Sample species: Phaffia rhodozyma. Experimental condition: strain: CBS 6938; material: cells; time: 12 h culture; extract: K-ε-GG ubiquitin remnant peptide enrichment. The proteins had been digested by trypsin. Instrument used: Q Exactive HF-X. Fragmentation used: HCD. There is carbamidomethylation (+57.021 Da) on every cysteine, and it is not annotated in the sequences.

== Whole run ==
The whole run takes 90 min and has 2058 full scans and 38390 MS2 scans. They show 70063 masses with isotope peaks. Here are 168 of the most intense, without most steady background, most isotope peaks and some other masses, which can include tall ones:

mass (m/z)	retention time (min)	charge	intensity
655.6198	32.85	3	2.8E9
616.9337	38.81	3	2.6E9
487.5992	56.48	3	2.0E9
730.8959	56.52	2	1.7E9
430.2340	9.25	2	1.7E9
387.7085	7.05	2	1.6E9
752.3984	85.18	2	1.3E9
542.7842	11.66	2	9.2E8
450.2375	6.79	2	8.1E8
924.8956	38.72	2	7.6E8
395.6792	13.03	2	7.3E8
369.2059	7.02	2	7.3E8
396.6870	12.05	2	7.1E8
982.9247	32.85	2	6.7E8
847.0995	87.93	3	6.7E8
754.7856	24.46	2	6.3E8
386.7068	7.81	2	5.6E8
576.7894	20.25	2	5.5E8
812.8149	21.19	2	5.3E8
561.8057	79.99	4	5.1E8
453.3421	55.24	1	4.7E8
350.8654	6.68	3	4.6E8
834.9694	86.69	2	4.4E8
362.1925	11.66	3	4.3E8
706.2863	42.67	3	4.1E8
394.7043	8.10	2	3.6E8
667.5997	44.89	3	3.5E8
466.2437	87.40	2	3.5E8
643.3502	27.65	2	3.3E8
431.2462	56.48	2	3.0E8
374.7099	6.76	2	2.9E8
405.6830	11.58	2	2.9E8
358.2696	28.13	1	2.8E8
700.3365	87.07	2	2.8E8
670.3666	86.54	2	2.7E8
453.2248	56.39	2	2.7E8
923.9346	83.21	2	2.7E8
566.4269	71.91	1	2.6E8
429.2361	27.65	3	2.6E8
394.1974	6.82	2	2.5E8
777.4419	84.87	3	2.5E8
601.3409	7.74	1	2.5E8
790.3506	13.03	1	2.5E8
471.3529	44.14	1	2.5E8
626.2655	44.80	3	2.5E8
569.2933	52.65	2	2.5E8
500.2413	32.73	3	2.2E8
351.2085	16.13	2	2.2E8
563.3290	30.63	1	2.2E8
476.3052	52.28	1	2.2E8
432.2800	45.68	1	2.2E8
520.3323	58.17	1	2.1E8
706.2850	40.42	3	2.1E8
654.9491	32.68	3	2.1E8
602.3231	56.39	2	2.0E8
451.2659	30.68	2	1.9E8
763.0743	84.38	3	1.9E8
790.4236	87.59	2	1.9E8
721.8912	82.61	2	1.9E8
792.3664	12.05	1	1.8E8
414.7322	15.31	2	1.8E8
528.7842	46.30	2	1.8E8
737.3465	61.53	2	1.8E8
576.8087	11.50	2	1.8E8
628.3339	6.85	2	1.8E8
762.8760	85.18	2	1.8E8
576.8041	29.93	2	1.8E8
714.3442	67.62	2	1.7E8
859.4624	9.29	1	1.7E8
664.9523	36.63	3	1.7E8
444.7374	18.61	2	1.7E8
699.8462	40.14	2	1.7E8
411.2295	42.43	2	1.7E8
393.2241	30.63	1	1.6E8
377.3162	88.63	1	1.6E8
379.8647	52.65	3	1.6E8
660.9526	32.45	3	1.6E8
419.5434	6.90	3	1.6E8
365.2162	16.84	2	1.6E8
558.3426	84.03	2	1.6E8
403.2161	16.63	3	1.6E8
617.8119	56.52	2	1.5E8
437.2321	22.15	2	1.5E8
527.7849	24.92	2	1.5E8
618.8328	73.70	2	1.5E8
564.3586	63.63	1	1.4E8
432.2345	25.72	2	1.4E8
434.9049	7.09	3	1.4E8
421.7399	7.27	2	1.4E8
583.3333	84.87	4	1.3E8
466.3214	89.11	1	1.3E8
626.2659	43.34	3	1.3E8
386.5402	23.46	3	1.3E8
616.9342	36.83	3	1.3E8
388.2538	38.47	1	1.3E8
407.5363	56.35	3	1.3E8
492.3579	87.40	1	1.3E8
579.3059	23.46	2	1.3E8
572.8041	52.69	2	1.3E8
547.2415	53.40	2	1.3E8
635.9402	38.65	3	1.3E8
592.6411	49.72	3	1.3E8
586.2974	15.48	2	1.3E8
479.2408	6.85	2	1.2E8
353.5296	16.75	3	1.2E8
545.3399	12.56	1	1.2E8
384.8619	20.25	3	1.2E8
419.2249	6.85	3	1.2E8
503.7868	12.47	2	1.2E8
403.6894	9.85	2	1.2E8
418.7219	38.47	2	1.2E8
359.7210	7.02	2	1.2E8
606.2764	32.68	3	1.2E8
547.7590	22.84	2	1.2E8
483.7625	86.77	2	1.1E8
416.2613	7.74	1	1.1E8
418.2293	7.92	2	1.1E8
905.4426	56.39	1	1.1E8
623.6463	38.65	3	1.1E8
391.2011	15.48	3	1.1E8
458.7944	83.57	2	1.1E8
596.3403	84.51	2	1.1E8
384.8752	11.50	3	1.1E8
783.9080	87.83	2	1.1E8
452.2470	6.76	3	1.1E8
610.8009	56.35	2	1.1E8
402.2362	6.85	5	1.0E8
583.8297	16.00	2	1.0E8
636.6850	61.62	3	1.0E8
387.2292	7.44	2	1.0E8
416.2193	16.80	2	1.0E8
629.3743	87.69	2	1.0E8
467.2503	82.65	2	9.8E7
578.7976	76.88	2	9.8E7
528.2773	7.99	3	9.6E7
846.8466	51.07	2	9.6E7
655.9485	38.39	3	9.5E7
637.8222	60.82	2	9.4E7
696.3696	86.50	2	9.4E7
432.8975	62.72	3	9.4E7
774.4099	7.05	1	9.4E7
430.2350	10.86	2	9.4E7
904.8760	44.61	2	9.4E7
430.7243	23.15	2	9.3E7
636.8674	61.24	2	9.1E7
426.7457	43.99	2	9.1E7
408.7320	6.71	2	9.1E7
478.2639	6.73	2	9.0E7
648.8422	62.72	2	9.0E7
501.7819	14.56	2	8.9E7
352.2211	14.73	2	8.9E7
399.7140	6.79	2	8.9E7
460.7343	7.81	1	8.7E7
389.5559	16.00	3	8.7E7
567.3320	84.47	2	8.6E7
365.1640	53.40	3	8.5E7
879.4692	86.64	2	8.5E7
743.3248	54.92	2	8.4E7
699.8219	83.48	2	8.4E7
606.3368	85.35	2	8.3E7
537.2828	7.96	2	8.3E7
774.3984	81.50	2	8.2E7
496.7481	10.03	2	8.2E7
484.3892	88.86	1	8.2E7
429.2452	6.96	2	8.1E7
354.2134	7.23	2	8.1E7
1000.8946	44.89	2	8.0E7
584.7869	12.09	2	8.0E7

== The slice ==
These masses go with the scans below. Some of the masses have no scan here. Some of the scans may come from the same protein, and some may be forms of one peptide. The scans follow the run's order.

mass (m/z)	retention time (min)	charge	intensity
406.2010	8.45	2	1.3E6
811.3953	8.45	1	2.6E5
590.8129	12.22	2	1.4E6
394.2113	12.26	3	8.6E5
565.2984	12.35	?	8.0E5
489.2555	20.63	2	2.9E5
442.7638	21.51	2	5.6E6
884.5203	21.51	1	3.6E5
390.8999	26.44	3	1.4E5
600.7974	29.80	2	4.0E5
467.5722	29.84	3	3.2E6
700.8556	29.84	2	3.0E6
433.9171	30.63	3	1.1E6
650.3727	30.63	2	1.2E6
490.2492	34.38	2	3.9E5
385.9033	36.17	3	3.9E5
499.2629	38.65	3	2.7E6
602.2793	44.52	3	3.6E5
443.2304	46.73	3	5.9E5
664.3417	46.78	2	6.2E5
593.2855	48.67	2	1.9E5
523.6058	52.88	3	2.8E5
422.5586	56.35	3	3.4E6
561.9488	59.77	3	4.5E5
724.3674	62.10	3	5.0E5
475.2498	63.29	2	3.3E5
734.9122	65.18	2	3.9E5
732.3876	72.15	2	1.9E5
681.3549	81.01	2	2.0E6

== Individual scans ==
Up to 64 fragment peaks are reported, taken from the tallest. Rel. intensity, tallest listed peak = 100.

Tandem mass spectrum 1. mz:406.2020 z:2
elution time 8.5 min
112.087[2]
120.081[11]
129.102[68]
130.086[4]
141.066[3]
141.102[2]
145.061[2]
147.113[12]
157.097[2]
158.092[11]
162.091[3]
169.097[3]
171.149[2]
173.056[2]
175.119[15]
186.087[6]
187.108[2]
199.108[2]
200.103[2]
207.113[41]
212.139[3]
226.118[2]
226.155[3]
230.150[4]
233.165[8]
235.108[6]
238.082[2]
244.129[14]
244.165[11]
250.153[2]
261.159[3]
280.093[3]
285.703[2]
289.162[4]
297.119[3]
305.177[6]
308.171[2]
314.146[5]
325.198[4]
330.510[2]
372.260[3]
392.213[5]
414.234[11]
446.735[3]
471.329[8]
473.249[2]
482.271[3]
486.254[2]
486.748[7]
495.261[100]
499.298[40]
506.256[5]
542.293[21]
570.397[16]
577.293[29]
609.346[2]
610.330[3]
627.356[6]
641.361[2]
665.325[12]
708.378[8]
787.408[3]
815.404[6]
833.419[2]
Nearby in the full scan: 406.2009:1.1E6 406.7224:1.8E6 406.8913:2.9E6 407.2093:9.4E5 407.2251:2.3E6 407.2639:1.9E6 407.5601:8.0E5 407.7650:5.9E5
Peaks accounted for: 147.113 = y1, 392.213 = y4, 506.256 = y5, 577.293 = y6, 235.108 = b2, 129.102 = y1-H2O, 130.086 = y1-NH3, 230.150 = y2-H2O, 207.113 = a2, 120.081 = Imm-F
Leading candidate: SFANSGTK
Estimated probability: 0.99

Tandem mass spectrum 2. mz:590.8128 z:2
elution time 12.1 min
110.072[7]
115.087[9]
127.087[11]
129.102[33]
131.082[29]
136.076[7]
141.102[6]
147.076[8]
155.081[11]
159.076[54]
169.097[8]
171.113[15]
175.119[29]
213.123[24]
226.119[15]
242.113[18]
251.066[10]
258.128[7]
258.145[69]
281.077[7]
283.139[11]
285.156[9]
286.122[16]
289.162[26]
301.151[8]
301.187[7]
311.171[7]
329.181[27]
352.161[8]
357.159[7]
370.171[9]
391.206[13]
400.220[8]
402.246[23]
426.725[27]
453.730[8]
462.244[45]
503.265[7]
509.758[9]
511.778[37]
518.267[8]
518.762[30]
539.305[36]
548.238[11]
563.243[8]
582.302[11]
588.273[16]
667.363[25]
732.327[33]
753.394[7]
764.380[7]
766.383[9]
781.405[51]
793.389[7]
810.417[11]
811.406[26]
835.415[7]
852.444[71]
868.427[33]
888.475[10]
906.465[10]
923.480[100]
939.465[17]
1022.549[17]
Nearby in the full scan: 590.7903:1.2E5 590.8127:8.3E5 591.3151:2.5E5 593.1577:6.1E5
Peaks accounted for: 175.119 = y1, 289.162 = y2, 402.246 = y3, 539.305 = y4, 667.363 = y5, 781.405 = y6, 391.206 = y6^2, 852.444 = y7, 426.725 = y7^2, 923.480 = y8, 462.244 = y8^2, 1022.549 = y9, 511.778 = y9^2, 159.076 = b2, 258.145 = b3, 329.181 = b4, 400.220 = b5, 764.380 = y6-NH3, 835.415 = y7-NH3, 453.730 = y8-NH3^2, 503.265 = y9-NH3^2, 311.171 = b4-H2O, 131.082 = a2, 301.187 = a4, 582.302 = precursor-NH3^2, 171.113 = internal-AV, 110.072 = Imm-H
Leading candidate: SAVAANQHLNR
Estimated probability: 0.99

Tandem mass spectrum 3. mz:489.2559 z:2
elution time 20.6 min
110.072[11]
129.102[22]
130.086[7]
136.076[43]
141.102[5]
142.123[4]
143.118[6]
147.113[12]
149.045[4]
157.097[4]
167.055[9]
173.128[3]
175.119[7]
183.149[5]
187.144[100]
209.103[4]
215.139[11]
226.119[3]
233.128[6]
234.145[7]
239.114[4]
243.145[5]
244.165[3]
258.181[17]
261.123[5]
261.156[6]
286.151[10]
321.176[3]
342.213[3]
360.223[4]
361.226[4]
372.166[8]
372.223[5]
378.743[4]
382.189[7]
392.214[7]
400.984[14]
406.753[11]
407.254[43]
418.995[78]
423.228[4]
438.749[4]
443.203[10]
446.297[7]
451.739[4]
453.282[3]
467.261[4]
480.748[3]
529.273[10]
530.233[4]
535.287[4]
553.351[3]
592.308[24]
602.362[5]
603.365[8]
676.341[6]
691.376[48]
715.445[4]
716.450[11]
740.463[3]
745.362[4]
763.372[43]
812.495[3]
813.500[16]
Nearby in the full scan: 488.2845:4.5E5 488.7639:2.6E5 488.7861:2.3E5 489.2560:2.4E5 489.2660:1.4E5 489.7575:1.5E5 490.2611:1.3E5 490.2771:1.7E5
Peaks accounted for: 147.113 = y1, 234.145 = y2, 321.176 = y3, 392.214 = y4, 529.273 = y5, 676.341 = y6, 763.372 = y7, 382.189 = y7^2, 215.139 = b2, 129.102 = y1-H2O, 130.086 = y1-NH3, 745.362 = y7-H2O, 187.144 = a2, 372.166 = internal-SFH, 443.203 = internal-SFHA, 110.072 = Imm-H
Leading candidate: TISFHASSK
Estimated probability: 0.99

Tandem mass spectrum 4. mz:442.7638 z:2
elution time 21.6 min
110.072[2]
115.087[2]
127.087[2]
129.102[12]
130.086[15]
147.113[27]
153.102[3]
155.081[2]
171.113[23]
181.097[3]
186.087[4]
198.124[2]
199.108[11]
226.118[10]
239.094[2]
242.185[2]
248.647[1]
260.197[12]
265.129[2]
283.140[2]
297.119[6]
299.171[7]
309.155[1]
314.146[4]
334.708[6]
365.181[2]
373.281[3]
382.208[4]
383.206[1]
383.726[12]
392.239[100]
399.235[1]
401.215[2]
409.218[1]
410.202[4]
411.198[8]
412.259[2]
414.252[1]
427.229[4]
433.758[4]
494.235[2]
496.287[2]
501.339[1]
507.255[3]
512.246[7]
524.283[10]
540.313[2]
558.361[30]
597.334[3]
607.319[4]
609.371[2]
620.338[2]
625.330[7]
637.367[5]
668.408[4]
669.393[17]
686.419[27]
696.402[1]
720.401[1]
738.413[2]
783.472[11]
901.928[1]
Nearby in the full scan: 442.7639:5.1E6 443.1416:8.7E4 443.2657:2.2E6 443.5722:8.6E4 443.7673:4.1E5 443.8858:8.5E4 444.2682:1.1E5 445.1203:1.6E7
Peaks accounted for: 147.113 = y1, 260.197 = y2, 373.281 = y3, 501.339 = y4, 558.361 = y5, 686.419 = y6, 783.472 = y7, 392.239 = y7^2, 199.108 = b2, 512.246 = b5, 625.330 = b6, 738.413 = b7, 129.102 = y1-H2O, 130.086 = y1-NH3, 242.185 = y2-H2O, 669.393 = y6-NH3, 383.726 = y7-NH3^2, 181.097 = b2-H2O, 309.155 = b3-H2O, 494.235 = b5-H2O, 607.319 = b6-H2O, 720.401 = b7-H2O, 171.113 = a2, 299.171 = a3, 597.334 = a6, 433.758 = precursor-H2O^2, 186.087 = internal-QG, 198.124 = internal-PQ-CO, 226.118 = internal-PQ, 283.140 = internal-PQG, 314.146 = internal-QGQ, 411.198 = internal-PQGQ, 412.259 = internal-GQII, 427.229 = internal-QGQI, 524.283 = internal-PQGQI, 637.367 = internal-PQGQII
Leading candidate: TPQGQIIK
Estimated probability: 0.99

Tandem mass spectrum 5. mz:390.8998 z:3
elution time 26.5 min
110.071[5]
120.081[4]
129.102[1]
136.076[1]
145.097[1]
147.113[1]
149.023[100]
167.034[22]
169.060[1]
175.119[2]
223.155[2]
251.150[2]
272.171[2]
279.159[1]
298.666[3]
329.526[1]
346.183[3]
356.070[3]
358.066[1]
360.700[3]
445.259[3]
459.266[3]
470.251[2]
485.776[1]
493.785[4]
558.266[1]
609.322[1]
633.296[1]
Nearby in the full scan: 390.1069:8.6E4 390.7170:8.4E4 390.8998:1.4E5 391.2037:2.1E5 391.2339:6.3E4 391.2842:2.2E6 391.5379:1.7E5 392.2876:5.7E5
Peaks accounted for: 175.119 = y1, 445.259 = y7^2, 493.785 = y8^2, 329.526 = y8^3, 110.071 = Imm-H
Leading candidate: LAPPRPHLNR
Estimated probability: 0.65
Other contenders: anything else (0.35)

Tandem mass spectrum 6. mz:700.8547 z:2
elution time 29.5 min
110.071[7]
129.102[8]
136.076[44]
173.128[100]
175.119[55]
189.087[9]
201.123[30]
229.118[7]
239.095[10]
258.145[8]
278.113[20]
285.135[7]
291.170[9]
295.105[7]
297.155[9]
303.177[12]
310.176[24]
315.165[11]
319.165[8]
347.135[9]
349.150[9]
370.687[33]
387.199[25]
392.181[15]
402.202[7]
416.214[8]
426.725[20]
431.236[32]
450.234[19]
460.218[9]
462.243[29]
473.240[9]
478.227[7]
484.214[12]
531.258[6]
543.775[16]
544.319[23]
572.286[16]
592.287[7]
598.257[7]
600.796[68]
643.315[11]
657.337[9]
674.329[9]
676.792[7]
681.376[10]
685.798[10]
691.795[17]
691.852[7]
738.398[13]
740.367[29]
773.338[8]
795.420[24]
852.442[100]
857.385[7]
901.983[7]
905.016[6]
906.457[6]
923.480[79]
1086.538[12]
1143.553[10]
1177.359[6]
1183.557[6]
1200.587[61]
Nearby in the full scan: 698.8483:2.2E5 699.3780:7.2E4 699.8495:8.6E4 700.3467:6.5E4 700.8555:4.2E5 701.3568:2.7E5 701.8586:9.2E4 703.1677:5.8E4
Peaks accounted for: 175.119 = y1, 303.177 = y2, 431.236 = y3, 544.319 = y4, 681.376 = y5, 738.398 = y6, 795.420 = y7, 852.442 = y8, 426.725 = y8^2, 923.480 = y9, 462.243 = y9^2, 1086.538 = y10, 543.775 = y10^2, 1143.553 = y11, 572.286 = y11^2, 1200.587 = y12, 600.796 = y12^2, 657.337 = y13^2, 201.123 = b2, 258.145 = b3, 315.165 = b4, 478.227 = b5, 857.385 = b10, 906.457 = y9-NH3, 1183.557 = y12-NH3, 592.287 = y12-NH3^2, 297.155 = b4-H2O, 460.218 = b5-H2O, 531.258 = b6-H2O, 173.128 = a2, 450.234 = a5, 691.852 = precursor-H2O^2, 278.113 = internal-GGY, 349.150 = internal-GGYA, 110.071 = Imm-H, 136.076 = Imm-Y
Leading candidate: SIGGYAGGGHLQQR
Estimated probability: 0.99

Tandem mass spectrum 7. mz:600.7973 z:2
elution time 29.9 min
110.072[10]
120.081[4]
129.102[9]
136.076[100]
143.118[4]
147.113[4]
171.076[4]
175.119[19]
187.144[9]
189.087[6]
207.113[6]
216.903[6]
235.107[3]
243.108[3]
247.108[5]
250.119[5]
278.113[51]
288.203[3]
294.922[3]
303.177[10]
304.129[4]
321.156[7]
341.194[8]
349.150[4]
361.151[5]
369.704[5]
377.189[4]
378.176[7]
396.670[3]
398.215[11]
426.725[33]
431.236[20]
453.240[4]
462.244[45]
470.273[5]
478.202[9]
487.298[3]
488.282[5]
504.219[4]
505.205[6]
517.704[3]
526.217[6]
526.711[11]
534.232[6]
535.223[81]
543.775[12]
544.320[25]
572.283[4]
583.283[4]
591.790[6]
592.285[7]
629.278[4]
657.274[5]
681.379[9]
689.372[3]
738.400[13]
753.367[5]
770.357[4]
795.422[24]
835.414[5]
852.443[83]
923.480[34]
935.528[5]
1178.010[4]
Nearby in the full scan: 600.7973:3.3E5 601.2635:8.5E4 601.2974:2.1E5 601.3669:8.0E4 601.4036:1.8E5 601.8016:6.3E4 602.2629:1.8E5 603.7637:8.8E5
Against scan 6, this peptide measures about 200.11 Da lighter. The peaks in common include that scan's y6, y7, y8, y8^2, y9, y9^2, y10^2 and y11^2. Shifted by that mass: scan 6's b5 to 278.113 (b3 here), b10 to 657.274 (b8 here).
Peaks accounted for: 175.119 = y1, 303.177 = y2, 431.236 = y3, 544.320 = y4, 681.379 = y5, 738.400 = y6, 369.704 = y6^2, 795.422 = y7, 398.215 = y7^2, 852.443 = y8, 426.725 = y8^2, 923.480 = y9, 462.244 = y9^2, 543.775 = y10^2, 572.283 = y11^2, 278.113 = b3, 349.150 = b4, 657.274 = b8, 770.357 = b9, 835.414 = y8-NH3, 250.119 = a3, 321.156 = a4, 629.278 = a8, 591.790 = precursor-H2O^2, 592.285 = precursor-NH3^2, 207.113 = internal-YA-CO, 235.107 = internal-YA, 243.108 = internal-AGGG, 110.072 = Imm-H, 136.076 = Imm-Y
Leading candidate: GGYAGGGHLQQR
Estimated probability: 0.99

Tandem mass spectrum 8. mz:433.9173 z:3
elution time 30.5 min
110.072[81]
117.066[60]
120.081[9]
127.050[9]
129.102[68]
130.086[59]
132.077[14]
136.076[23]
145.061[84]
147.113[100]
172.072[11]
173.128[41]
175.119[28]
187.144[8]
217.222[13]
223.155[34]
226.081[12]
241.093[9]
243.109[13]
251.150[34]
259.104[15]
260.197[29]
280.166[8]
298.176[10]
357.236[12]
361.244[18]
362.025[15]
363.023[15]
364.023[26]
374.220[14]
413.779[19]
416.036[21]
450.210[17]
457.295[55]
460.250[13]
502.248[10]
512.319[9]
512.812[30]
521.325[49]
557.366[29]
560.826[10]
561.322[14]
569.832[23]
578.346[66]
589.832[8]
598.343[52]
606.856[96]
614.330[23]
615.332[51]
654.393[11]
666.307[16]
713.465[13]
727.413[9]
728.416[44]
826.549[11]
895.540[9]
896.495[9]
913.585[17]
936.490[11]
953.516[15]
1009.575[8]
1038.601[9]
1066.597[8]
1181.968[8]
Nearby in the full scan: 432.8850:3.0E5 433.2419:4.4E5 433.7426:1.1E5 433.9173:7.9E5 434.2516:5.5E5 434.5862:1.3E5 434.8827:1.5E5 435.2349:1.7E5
Peaks accounted for: 147.113 = y1, 260.197 = y2, 361.244 = y3, 557.366 = y5, 713.465 = y6, 357.236 = y6^2, 826.549 = y7, 413.779 = y7^2, 913.585 = y8, 457.295 = y8^2, 521.325 = y9^2, 578.346 = y10^2, 606.856 = y11^2, 145.061 = b2, 259.104 = b3, 129.102 = y1-H2O, 130.086 = y1-NH3, 512.319 = y9-H2O^2, 512.812 = y9-NH3^2, 569.832 = y10-NH3^2, 598.343 = y11-NH3^2, 127.050 = b2-H2O, 241.093 = b3-H2O, 117.066 = a2, 172.072 = internal-GN, 243.109 = internal-NQ, 280.166 = internal-PVT-H2O, 298.176 = internal-PVT
Leading candidate: SGNQSLRPVTIK
Estimated probability: 0.99

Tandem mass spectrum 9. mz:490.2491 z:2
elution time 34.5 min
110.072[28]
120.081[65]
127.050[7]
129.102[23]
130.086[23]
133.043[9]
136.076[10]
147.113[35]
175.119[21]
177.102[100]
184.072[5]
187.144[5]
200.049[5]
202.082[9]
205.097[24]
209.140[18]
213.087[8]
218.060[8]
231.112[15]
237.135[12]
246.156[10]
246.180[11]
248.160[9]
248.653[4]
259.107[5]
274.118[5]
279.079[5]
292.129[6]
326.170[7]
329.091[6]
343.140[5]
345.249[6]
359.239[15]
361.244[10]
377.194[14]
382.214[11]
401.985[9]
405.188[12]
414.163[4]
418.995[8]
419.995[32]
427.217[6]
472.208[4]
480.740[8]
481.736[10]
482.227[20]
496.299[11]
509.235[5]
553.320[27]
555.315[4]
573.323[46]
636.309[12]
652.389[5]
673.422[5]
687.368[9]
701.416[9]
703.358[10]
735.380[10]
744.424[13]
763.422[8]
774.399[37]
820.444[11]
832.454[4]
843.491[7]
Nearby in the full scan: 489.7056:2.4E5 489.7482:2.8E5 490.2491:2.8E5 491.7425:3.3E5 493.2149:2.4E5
Peaks accounted for: 147.113 = y1, 248.160 = y2, 361.244 = y3, 573.323 = y5, 687.368 = y6, 774.399 = y7, 205.097 = b2, 292.129 = b3, 129.102 = y1-H2O, 130.086 = y1-NH3, 555.315 = y5-H2O, 274.118 = b3-H2O, 177.102 = a2, 480.740 = precursor-H2O^2, 184.072 = internal-SN-H2O, 202.082 = internal-SN, 213.087 = internal-PD, 326.170 = internal-PDL, 414.163 = internal-SNPD, 427.217 = internal-PDLT, 120.081 = Imm-F
Leading candidate: GFSNPDLTK as its M+1 isotope
Estimated probability: 0.99

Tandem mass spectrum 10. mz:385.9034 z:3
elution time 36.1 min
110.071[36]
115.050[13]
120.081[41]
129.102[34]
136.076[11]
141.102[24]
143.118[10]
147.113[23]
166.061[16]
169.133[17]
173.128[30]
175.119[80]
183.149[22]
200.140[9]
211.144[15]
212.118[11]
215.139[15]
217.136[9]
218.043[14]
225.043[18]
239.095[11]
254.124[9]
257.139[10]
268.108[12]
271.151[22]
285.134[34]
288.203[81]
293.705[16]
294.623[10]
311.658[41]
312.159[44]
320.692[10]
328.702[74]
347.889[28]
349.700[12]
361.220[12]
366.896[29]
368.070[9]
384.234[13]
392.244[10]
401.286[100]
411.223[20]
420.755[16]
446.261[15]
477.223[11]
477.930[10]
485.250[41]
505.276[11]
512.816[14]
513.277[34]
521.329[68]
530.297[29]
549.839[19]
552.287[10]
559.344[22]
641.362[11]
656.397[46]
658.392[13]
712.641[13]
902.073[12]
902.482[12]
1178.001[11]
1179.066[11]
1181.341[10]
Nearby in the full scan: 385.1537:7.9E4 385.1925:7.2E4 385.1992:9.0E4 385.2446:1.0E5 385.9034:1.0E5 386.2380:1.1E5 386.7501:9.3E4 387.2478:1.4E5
Peaks accounted for: 175.119 = y1, 288.203 = y2, 401.286 = y3, 521.329 = y7^2, 347.889 = y7^3, 271.151 = b2, 384.234 = b3, 513.277 = b4, 257.139 = b4^2, 512.816 = y7-NH3^2, 254.124 = b2-NH3
Leading candidate: NRLEK[GG]LLR
Estimated probability: 0.99

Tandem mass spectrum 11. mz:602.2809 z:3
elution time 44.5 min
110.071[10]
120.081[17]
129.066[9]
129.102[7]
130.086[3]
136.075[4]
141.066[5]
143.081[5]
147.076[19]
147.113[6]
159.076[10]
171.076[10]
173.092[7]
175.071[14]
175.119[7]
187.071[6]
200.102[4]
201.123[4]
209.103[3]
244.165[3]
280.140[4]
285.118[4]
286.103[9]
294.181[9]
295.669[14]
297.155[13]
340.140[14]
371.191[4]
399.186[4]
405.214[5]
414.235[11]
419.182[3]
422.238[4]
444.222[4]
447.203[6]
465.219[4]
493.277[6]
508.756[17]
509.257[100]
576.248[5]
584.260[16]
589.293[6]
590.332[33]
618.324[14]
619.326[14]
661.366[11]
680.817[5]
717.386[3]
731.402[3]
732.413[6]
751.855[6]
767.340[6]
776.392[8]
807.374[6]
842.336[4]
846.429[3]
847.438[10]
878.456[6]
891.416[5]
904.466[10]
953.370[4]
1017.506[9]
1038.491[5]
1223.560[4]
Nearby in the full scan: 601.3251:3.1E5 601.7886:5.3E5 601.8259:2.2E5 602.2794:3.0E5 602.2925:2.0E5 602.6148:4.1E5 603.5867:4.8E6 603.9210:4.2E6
Peaks accounted for: 147.113 = y1, 294.181 = y2, 422.238 = y3, 493.277 = y4, 590.332 = y5, 295.669 = y5^2, 661.366 = y6, 776.392 = y7, 891.416 = y8, 1038.491 = y9, 1223.560 = y11, 680.817 = y12^2, 751.855 = y14^2, 175.071 = b2, 767.340 = b8, 129.102 = y1-H2O, 130.086 = y1-NH3, 405.214 = y3-NH3, 807.374 = y15-NH3^2, 285.118 = b3-H2O, 286.103 = b3-NH3, 147.076 = a2, 280.140 = internal-AAH, 297.155 = internal-PAQ, 444.222 = internal-PAQF, 110.071 = Imm-H, 120.081 = Imm-F
Leading candidate: SSQAAHGQFDDAPAQFK
Estimated probability: 0.99

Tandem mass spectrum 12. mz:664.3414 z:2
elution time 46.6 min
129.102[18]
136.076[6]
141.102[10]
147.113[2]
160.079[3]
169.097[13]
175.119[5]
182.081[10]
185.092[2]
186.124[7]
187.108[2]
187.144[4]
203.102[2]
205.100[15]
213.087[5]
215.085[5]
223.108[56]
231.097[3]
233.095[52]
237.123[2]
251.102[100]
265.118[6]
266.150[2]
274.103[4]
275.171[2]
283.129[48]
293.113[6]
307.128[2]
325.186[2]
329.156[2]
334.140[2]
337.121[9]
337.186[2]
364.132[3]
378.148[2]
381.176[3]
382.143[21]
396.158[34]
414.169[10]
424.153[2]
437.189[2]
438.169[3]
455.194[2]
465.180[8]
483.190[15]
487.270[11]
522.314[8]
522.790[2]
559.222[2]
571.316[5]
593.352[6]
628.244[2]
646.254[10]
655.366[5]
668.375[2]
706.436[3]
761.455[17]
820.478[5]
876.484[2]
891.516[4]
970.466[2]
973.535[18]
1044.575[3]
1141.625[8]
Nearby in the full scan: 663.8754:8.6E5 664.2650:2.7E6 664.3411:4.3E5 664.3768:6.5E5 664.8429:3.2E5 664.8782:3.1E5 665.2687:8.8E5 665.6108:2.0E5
Peaks accounted for: 175.119 = y1, 522.314 = y4, 593.352 = y5, 706.436 = y6, 820.478 = y7, 891.516 = y8, 274.103 = b3, 136.076 = Imm-Y
Leading candidate: SGEYANLAPIHR
Estimated probability: 0.90
Likely co-fragmented peptide: GKPAPDPYLLGAK/2 at m/z 663.87, with 147.113 = y1, 186.124 = b2, 275.171 = y3, 761.455 = y7, 876.484 = y8, 973.535 = y9, 1044.575 = y10, 1141.625 = y11

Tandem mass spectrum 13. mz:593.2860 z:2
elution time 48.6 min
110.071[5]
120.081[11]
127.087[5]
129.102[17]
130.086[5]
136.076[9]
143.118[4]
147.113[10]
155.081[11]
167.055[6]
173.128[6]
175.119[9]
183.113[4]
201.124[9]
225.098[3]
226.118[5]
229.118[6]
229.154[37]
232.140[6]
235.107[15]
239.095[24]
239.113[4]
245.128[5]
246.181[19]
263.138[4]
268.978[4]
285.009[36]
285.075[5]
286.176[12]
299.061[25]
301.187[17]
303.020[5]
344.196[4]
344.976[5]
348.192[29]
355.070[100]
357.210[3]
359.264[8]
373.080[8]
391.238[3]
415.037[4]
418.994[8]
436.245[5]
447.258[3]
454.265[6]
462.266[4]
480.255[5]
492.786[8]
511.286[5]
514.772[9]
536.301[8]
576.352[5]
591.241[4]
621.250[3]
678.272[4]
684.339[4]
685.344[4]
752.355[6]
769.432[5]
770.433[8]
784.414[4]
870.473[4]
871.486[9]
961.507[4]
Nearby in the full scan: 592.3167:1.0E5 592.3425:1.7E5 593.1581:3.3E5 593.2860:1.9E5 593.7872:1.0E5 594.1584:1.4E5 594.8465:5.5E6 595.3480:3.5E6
Peaks accounted for: 147.113 = y1, 301.187 = y3, 752.355 = y8, 229.118 = b2, 129.102 = y1-H2O, 130.086 = y1-NH3, 201.124 = a2, 120.081 = Imm-F, 136.076 = Imm-Y
Leading candidate: LDGFSSGGYPGK as its M+1 isotope
Estimated probability: 0.50
Other contenders: anything else (0.50)

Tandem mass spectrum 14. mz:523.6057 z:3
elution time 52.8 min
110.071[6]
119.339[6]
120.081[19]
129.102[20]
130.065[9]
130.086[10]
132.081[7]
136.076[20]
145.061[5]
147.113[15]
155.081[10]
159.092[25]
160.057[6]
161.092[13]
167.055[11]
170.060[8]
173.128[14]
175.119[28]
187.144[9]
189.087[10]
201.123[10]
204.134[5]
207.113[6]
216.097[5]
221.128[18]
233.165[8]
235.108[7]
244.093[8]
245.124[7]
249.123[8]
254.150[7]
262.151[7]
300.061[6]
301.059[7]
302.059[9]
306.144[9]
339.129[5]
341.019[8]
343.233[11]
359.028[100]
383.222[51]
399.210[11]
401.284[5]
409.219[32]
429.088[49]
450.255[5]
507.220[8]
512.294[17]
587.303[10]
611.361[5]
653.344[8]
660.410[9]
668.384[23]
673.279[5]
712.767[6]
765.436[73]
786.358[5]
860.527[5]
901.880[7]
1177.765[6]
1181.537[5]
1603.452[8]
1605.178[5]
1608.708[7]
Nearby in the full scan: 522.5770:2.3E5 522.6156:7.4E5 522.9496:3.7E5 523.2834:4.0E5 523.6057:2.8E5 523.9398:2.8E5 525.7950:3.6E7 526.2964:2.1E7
Peaks accounted for: 175.119 = y1, 399.210 = y3, 512.294 = y4, 611.361 = y5, 668.384 = y6, 765.436 = y7, 383.222 = y7^2, 189.087 = b2, 673.279 = b7-H2O, 786.358 = b8-H2O, 161.092 = a2, 254.150 = internal-PGV, 110.071 = Imm-H
Leading candidate: TSQDGTTLPGVLSHR
Estimated probability: 0.98

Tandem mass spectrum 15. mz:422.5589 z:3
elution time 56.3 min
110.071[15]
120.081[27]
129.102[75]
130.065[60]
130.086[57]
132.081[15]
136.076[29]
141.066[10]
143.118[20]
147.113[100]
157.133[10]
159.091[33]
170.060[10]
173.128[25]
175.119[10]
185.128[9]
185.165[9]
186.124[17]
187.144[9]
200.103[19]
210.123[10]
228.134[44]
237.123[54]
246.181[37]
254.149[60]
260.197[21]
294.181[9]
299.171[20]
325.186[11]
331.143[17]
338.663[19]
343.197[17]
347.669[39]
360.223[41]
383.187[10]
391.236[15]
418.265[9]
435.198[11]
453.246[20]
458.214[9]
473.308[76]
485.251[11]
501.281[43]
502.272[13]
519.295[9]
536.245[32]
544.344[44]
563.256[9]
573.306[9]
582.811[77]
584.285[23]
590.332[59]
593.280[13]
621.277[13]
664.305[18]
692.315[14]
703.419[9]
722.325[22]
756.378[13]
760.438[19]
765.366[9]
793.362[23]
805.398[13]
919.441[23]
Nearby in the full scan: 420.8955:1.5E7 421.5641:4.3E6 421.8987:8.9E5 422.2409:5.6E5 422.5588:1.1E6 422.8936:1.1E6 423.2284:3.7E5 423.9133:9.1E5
Peaks accounted for: 147.113 = y1, 246.181 = y2, 360.223 = y3, 473.308 = y4, 544.344 = y5, 501.281 = y8^2, 582.811 = y9^2, 536.245 = b4, 722.325 = b5, 793.362 = b6, 129.102 = y1-H2O, 130.086 = y1-NH3, 343.197 = y3-NH3, 237.123 = a2, 765.366 = a6, 157.133 = internal-AL-CO, 185.128 = internal-AL, 228.134 = internal-LN, 299.171 = internal-ALN, 435.198 = internal-YRD, 458.214 = internal-RDW, 485.251 = internal-WALN, 621.277 = internal-YRDW, 136.076 = Imm-Y, 159.091 = Imm-W
Leading candidate: TYRDWALNVK
Estimated probability: 0.99

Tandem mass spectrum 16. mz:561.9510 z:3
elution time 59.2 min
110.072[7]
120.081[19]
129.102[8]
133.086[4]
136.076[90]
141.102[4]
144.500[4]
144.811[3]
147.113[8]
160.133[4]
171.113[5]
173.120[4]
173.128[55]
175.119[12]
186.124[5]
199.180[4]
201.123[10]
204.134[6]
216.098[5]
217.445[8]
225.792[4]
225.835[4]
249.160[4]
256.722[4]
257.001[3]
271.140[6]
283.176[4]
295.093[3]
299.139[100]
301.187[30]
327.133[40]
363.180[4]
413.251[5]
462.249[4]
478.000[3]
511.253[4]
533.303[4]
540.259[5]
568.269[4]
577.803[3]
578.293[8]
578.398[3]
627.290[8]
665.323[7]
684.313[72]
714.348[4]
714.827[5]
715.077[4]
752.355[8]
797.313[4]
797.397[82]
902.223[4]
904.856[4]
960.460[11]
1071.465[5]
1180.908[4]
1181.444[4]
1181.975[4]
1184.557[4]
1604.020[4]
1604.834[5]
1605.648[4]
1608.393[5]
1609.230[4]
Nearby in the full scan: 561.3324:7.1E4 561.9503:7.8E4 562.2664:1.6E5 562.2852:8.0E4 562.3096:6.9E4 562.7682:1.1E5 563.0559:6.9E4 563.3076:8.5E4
Peaks accounted for: 147.113 = y1, 204.134 = y2, 301.187 = y3, 578.293 = y6, 665.323 = y7, 752.355 = y8, 1071.465 = y11, 1184.557 = y12, 201.123 = b2, 129.102 = y1-H2O, 186.124 = y2-H2O, 283.176 = y3-H2O, 173.128 = a2, 413.251 = internal-IGK[GG], 120.081 = Imm-F, 136.076 = Imm-Y
Leading candidate: SIGK[GG]LDGFSSGGYPGK
Estimated probability: 0.99
Likely co-fragmented peptide: YYIGSAMYR/2 at m/z 562.27, with 175.119 = y1, 327.133 = b2, 540.259 = y4, 627.290 = y5, 684.313 = y6, 797.397 = y7, 960.460 = y8

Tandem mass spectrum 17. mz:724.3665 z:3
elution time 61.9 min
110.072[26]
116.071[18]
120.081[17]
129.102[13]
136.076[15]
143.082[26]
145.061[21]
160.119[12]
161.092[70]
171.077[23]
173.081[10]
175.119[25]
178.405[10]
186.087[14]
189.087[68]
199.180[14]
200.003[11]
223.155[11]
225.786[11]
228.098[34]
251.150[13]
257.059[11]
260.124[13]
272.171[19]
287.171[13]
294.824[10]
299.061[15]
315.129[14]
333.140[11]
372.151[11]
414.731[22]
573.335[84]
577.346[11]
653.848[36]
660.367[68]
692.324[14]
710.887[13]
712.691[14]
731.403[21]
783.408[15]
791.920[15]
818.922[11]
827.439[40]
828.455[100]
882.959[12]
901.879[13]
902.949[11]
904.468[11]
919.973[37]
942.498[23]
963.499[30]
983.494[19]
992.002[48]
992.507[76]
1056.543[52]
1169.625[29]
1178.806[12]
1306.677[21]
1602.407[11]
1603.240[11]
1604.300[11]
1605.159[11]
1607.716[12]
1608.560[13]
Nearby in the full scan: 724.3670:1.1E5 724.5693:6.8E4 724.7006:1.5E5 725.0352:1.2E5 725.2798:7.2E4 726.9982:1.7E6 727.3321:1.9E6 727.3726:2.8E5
Peaks accounted for: 175.119 = y1, 573.335 = y5, 287.171 = y5^2, 660.367 = y6, 731.403 = y7, 828.455 = y8, 414.731 = y8^2, 942.498 = y9, 1056.543 = y10, 1169.625 = y11, 1306.677 = y12, 653.848 = y12^2, 791.920 = y14^2, 827.439 = y15^2, 919.973 = y17^2, 963.499 = y18^2, 992.002 = y19^2, 189.087 = b2, 333.140 = b4, 783.408 = y14-NH3^2, 818.922 = y15-NH3^2, 882.959 = y16-NH3^2, 983.494 = y19-NH3^2, 171.077 = b2-H2O, 228.098 = b3-H2O, 315.129 = b4-H2O, 372.151 = b5-H2O, 161.092 = a2, 145.061 = internal-SG, 186.087 = internal-GQ, 223.155 = internal-LH-CO, 251.150 = internal-LH, 110.072 = Imm-H, 136.076 = Imm-Y, 992.507 = y19^2 M+1
Leading candidate: TSGSGQAYLHINNPASPSLTR
Estimated probability: 0.99

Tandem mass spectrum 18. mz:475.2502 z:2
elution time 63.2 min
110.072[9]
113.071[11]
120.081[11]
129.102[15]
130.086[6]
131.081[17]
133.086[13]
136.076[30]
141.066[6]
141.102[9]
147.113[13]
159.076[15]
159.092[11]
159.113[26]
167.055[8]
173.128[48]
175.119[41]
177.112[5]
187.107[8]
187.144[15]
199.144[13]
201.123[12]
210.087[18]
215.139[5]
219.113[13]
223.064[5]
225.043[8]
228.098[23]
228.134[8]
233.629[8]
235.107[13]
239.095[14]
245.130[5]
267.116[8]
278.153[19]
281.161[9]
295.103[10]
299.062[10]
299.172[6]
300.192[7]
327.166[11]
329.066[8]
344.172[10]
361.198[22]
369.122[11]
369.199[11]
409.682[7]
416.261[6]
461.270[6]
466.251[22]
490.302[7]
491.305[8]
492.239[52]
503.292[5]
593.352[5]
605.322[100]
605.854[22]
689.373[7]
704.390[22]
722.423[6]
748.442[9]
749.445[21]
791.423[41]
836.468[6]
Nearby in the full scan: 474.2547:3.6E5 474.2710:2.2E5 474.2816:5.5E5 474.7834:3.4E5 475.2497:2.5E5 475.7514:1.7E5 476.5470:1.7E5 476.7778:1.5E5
Peaks accounted for: 175.119 = y1, 361.198 = y2, 492.239 = y3, 605.322 = y4, 704.390 = y5, 791.423 = y6, 159.076 = b2, 344.172 = y2-NH3, 141.066 = b2-H2O, 228.098 = b3-H2O, 327.166 = b4-H2O, 131.081 = a2, 159.113 = internal-SV-CO, 187.107 = internal-SV, 245.130 = internal-IM, 300.192 = internal-SVI, 159.092 = Imm-W
Leading candidate: GTSVIMWR
Estimated probability: 0.99

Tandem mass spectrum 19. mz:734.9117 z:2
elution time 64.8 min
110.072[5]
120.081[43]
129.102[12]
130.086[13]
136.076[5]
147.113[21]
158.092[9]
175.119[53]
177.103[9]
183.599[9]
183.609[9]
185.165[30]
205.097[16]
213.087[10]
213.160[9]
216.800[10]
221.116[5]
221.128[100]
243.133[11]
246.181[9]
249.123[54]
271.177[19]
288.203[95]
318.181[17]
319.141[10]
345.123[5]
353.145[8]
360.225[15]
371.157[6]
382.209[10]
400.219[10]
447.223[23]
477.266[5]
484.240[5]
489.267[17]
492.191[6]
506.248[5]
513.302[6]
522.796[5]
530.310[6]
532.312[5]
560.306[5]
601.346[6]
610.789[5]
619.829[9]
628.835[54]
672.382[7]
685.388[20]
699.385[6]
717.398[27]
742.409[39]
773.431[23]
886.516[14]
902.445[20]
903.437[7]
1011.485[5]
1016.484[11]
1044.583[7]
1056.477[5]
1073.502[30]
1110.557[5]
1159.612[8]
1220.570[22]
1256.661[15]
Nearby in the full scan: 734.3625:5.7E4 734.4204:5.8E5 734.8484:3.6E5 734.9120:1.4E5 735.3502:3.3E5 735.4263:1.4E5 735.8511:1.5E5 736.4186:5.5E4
Peaks accounted for: 147.113 = y1, 246.181 = y2, 530.310 = y4, 601.346 = y5, 672.382 = y6, 773.431 = y7, 886.516 = y8, 1044.583 = y10, 522.796 = y10^2, 1159.612 = y11, 1256.661 = y12, 628.835 = y12^2, 213.160 = b2, 129.102 = y1-H2O, 130.086 = y1-NH3, 619.829 = y12-H2O^2, 185.165 = a2, 371.157 = internal-PDGT, 484.240 = internal-PDGTI, 110.072 = Imm-H, 120.081 = Imm-F
Leading candidate: VIPDGTITAAHFVK
Estimated probability: 0.99
Likely co-fragmented peptide: TFFGNCGPVENVK/2 at m/z 734.85, with 249.123 = b2, 360.225 = y3, 489.267 = y4, 685.388 = y6, 742.409 = y7, 902.445 = y8, 1016.484 = y9, 1073.502 = y10, 1220.570 = y11

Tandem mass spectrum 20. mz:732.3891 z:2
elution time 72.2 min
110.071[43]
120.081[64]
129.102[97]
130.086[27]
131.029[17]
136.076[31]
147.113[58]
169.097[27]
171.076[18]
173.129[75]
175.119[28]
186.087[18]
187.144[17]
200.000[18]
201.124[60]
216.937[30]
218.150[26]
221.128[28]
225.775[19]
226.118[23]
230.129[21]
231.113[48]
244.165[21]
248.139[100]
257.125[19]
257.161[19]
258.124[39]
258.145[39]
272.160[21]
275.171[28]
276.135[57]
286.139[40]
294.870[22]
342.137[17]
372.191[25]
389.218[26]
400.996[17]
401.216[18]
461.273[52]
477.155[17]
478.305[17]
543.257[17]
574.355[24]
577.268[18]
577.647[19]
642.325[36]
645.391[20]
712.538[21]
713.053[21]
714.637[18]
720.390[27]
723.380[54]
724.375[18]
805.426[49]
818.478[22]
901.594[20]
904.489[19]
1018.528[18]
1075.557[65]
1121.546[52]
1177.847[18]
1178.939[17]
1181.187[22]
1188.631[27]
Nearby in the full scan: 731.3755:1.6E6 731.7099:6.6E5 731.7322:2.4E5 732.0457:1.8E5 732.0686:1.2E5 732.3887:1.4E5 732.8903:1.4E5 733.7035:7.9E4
Peaks accounted for: 147.113 = y1, 275.171 = y2, 461.273 = y4, 574.355 = y5, 645.391 = y6, 805.426 = y7, 904.489 = y8, 1018.528 = y9, 1075.557 = y10, 1188.631 = y11, 276.135 = b2, 389.218 = b3, 129.102 = y1-H2O, 130.086 = y1-NH3, 257.161 = y2-H2O, 258.145 = y2-NH3, 258.124 = b2-H2O, 372.191 = b3-NH3, 543.257 = b5-NH3, 642.325 = b6-NH3, 248.139 = a2, 723.380 = precursor-H2O^2, 173.129 = internal-LS-CO, 201.124 = internal-LS, 272.160 = internal-ALS, 120.081 = Imm-F
Leading candidate: QFIGNVCALSVQK
Estimated probability: 0.99

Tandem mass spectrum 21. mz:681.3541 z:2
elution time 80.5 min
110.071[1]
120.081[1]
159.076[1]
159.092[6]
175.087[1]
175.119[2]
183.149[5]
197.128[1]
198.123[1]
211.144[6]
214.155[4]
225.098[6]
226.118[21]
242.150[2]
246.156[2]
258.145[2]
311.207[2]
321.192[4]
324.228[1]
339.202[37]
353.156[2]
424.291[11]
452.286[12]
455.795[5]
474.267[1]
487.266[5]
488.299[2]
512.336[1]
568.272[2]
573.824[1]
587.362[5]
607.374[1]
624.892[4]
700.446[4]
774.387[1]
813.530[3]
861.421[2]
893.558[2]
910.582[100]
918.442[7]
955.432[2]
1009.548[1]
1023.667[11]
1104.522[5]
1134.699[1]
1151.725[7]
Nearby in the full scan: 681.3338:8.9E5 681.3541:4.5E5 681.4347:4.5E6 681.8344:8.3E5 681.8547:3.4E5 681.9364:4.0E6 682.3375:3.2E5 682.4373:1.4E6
Peaks accounted for: 487.266 = y4, 1009.548 = y8, 225.098 = b2, 353.156 = b3, 110.071 = Imm-H, 120.081 = Imm-F, 159.092 = Imm-W
Leading candidate: SHQFYVLPGWK
Estimated probability: 0.90
Likely co-fragmented peptide: TGVWGSNWVEAR/2 at m/z 681.33, with 159.076 = b2, 175.119 = y1, 246.156 = y2, 258.145 = b3, 474.267 = y4, 774.387 = y6, 861.421 = y7, 918.442 = y8, 1104.522 = y9

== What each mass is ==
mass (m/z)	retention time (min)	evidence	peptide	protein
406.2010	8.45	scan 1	SFANSGTK	Arm repeat-containing protein (A0A0F7STL7)
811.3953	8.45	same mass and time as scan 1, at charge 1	SFANSGTK	Arm repeat-containing protein (A0A0F7STL7)
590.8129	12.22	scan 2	SAVAANQHLNR	Arm repeat-containing protein (A0A0F7STL7)
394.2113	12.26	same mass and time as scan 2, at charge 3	SAVAANQHLNR	Arm repeat-containing protein (A0A0F7STL7)
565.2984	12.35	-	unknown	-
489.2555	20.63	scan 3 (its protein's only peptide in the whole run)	TISFHASSK	Phospholipid-transporting ATPase (A0A0F7SPY3) (rests on one peptide)
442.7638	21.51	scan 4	TPQGQIIK	Uncharacterized protein (A0A0F7SE46)
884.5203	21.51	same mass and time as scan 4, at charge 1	TPQGQIIK	Uncharacterized protein (A0A0F7SE46)
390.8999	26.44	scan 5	LAPPRPHLNR (uncertain)	sphinganine-1-phosphate aldolase (A0A0F7SN48), if the peptide is right
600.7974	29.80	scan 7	GGYAGGGHLQQR	Arm repeat-containing protein (A0A0F7STL7)
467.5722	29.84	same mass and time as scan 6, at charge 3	SIGGYAGGGHLQQR	Arm repeat-containing protein (A0A0F7STL7)
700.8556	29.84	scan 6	SIGGYAGGGHLQQR	Arm repeat-containing protein (A0A0F7STL7)
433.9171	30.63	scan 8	SGNQSLRPVTIK	Single-stranded DNA-binding replication protein A (RPA), medium (30 kD) subunit (A0A0F7SN40)
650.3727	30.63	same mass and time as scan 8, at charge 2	SGNQSLRPVTIK	Single-stranded DNA-binding replication protein A (RPA), medium (30 kD) subunit (A0A0F7SN40)
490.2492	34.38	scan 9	GFSNPDLTK as its M+1 isotope	Arm repeat-containing protein (A0A0F7STL7)
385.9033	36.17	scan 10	NRLEK[GG]LLR	Arm repeat-containing protein (A0A0F7STL7)
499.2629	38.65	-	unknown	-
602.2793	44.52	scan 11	SSQAAHGQFDDAPAQFK	Uncharacterized protein (A0A0F7SE46)
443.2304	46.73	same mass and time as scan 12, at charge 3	SGEYANLAPIHR	Single-stranded DNA-binding replication protein A (RPA), medium (30 kD) subunit (A0A0F7SN40)
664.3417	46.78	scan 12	SGEYANLAPIHR	Single-stranded DNA-binding replication protein A (RPA), medium (30 kD) subunit (A0A0F7SN40)
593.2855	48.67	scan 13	LDGFSSGGYPGK as its M+1 isotope (uncertain)	Arm repeat-containing protein (A0A0F7STL7), if the peptide is right
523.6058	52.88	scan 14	TSQDGTTLPGVLSHR	Sensory transduction histidine kinase (A0A0F7SIH3)
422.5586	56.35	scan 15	TYRDWALNVK	sphinganine-1-phosphate aldolase (A0A0F7SN48)
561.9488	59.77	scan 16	SIGK[GG]LDGFSSGGYPGK	Arm repeat-containing protein (A0A0F7STL7)
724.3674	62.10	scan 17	TSGSGQAYLHINNPASPSLTR	Sensory transduction histidine kinase (A0A0F7SIH3)
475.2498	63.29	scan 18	GTSVIMWR	sphinganine-1-phosphate aldolase (A0A0F7SN48)
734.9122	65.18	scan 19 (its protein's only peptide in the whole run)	VIPDGTITAAHFVK	Immunoreactive mannoprotein MP88 (A0A0F7SI60) (rests on one peptide)
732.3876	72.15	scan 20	QFIGNVCALSVQK	Arm repeat-containing protein (A0A0F7STL7)
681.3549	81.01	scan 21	SHQFYVLPGWK	sphinganine-1-phosphate aldolase (A0A0F7SN48)

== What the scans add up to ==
- Scans 1, 2, 6, 7, 9, 10, 16 and 20: 8 peptides of Arm repeat-containing protein (A0A0F7STL7, Phaffia rhodozyma). These scans cover residues 113-120, 182-197, 253-263, 363-371, 685-697, 726-733 and 880-893 of its 952 residues. Scan 13 may belong here too.
- Scans 4 and 11: 2 peptides of Uncharacterized protein (A0A0F7SE46, Phaffia rhodozyma). These scans cover residues 92-108 and 145-152 of its 421 residues.
- Scans 8 and 12: 2 peptides of Single-stranded DNA-binding replication protein A (RPA), medium (30 kD) subunit (A0A0F7SN40, Phaffia rhodozyma). These scans cover residues 30-41 and 198-209 of its 267 residues.
- Scans 14 and 17: 2 peptides of Sensory transduction histidine kinase (A0A0F7SIH3, Phaffia rhodozyma). These scans cover residues 328-348 and 1375-1389 of its 1823 residues.
- Scans 15, 18 and 21: 3 peptides of sphinganine-1-phosphate aldolase (A0A0F7SN48, Phaffia rhodozyma). These scans cover residues 210-219, 351-358 and 364-374 of its 546 residues. Scan 5 may belong here too.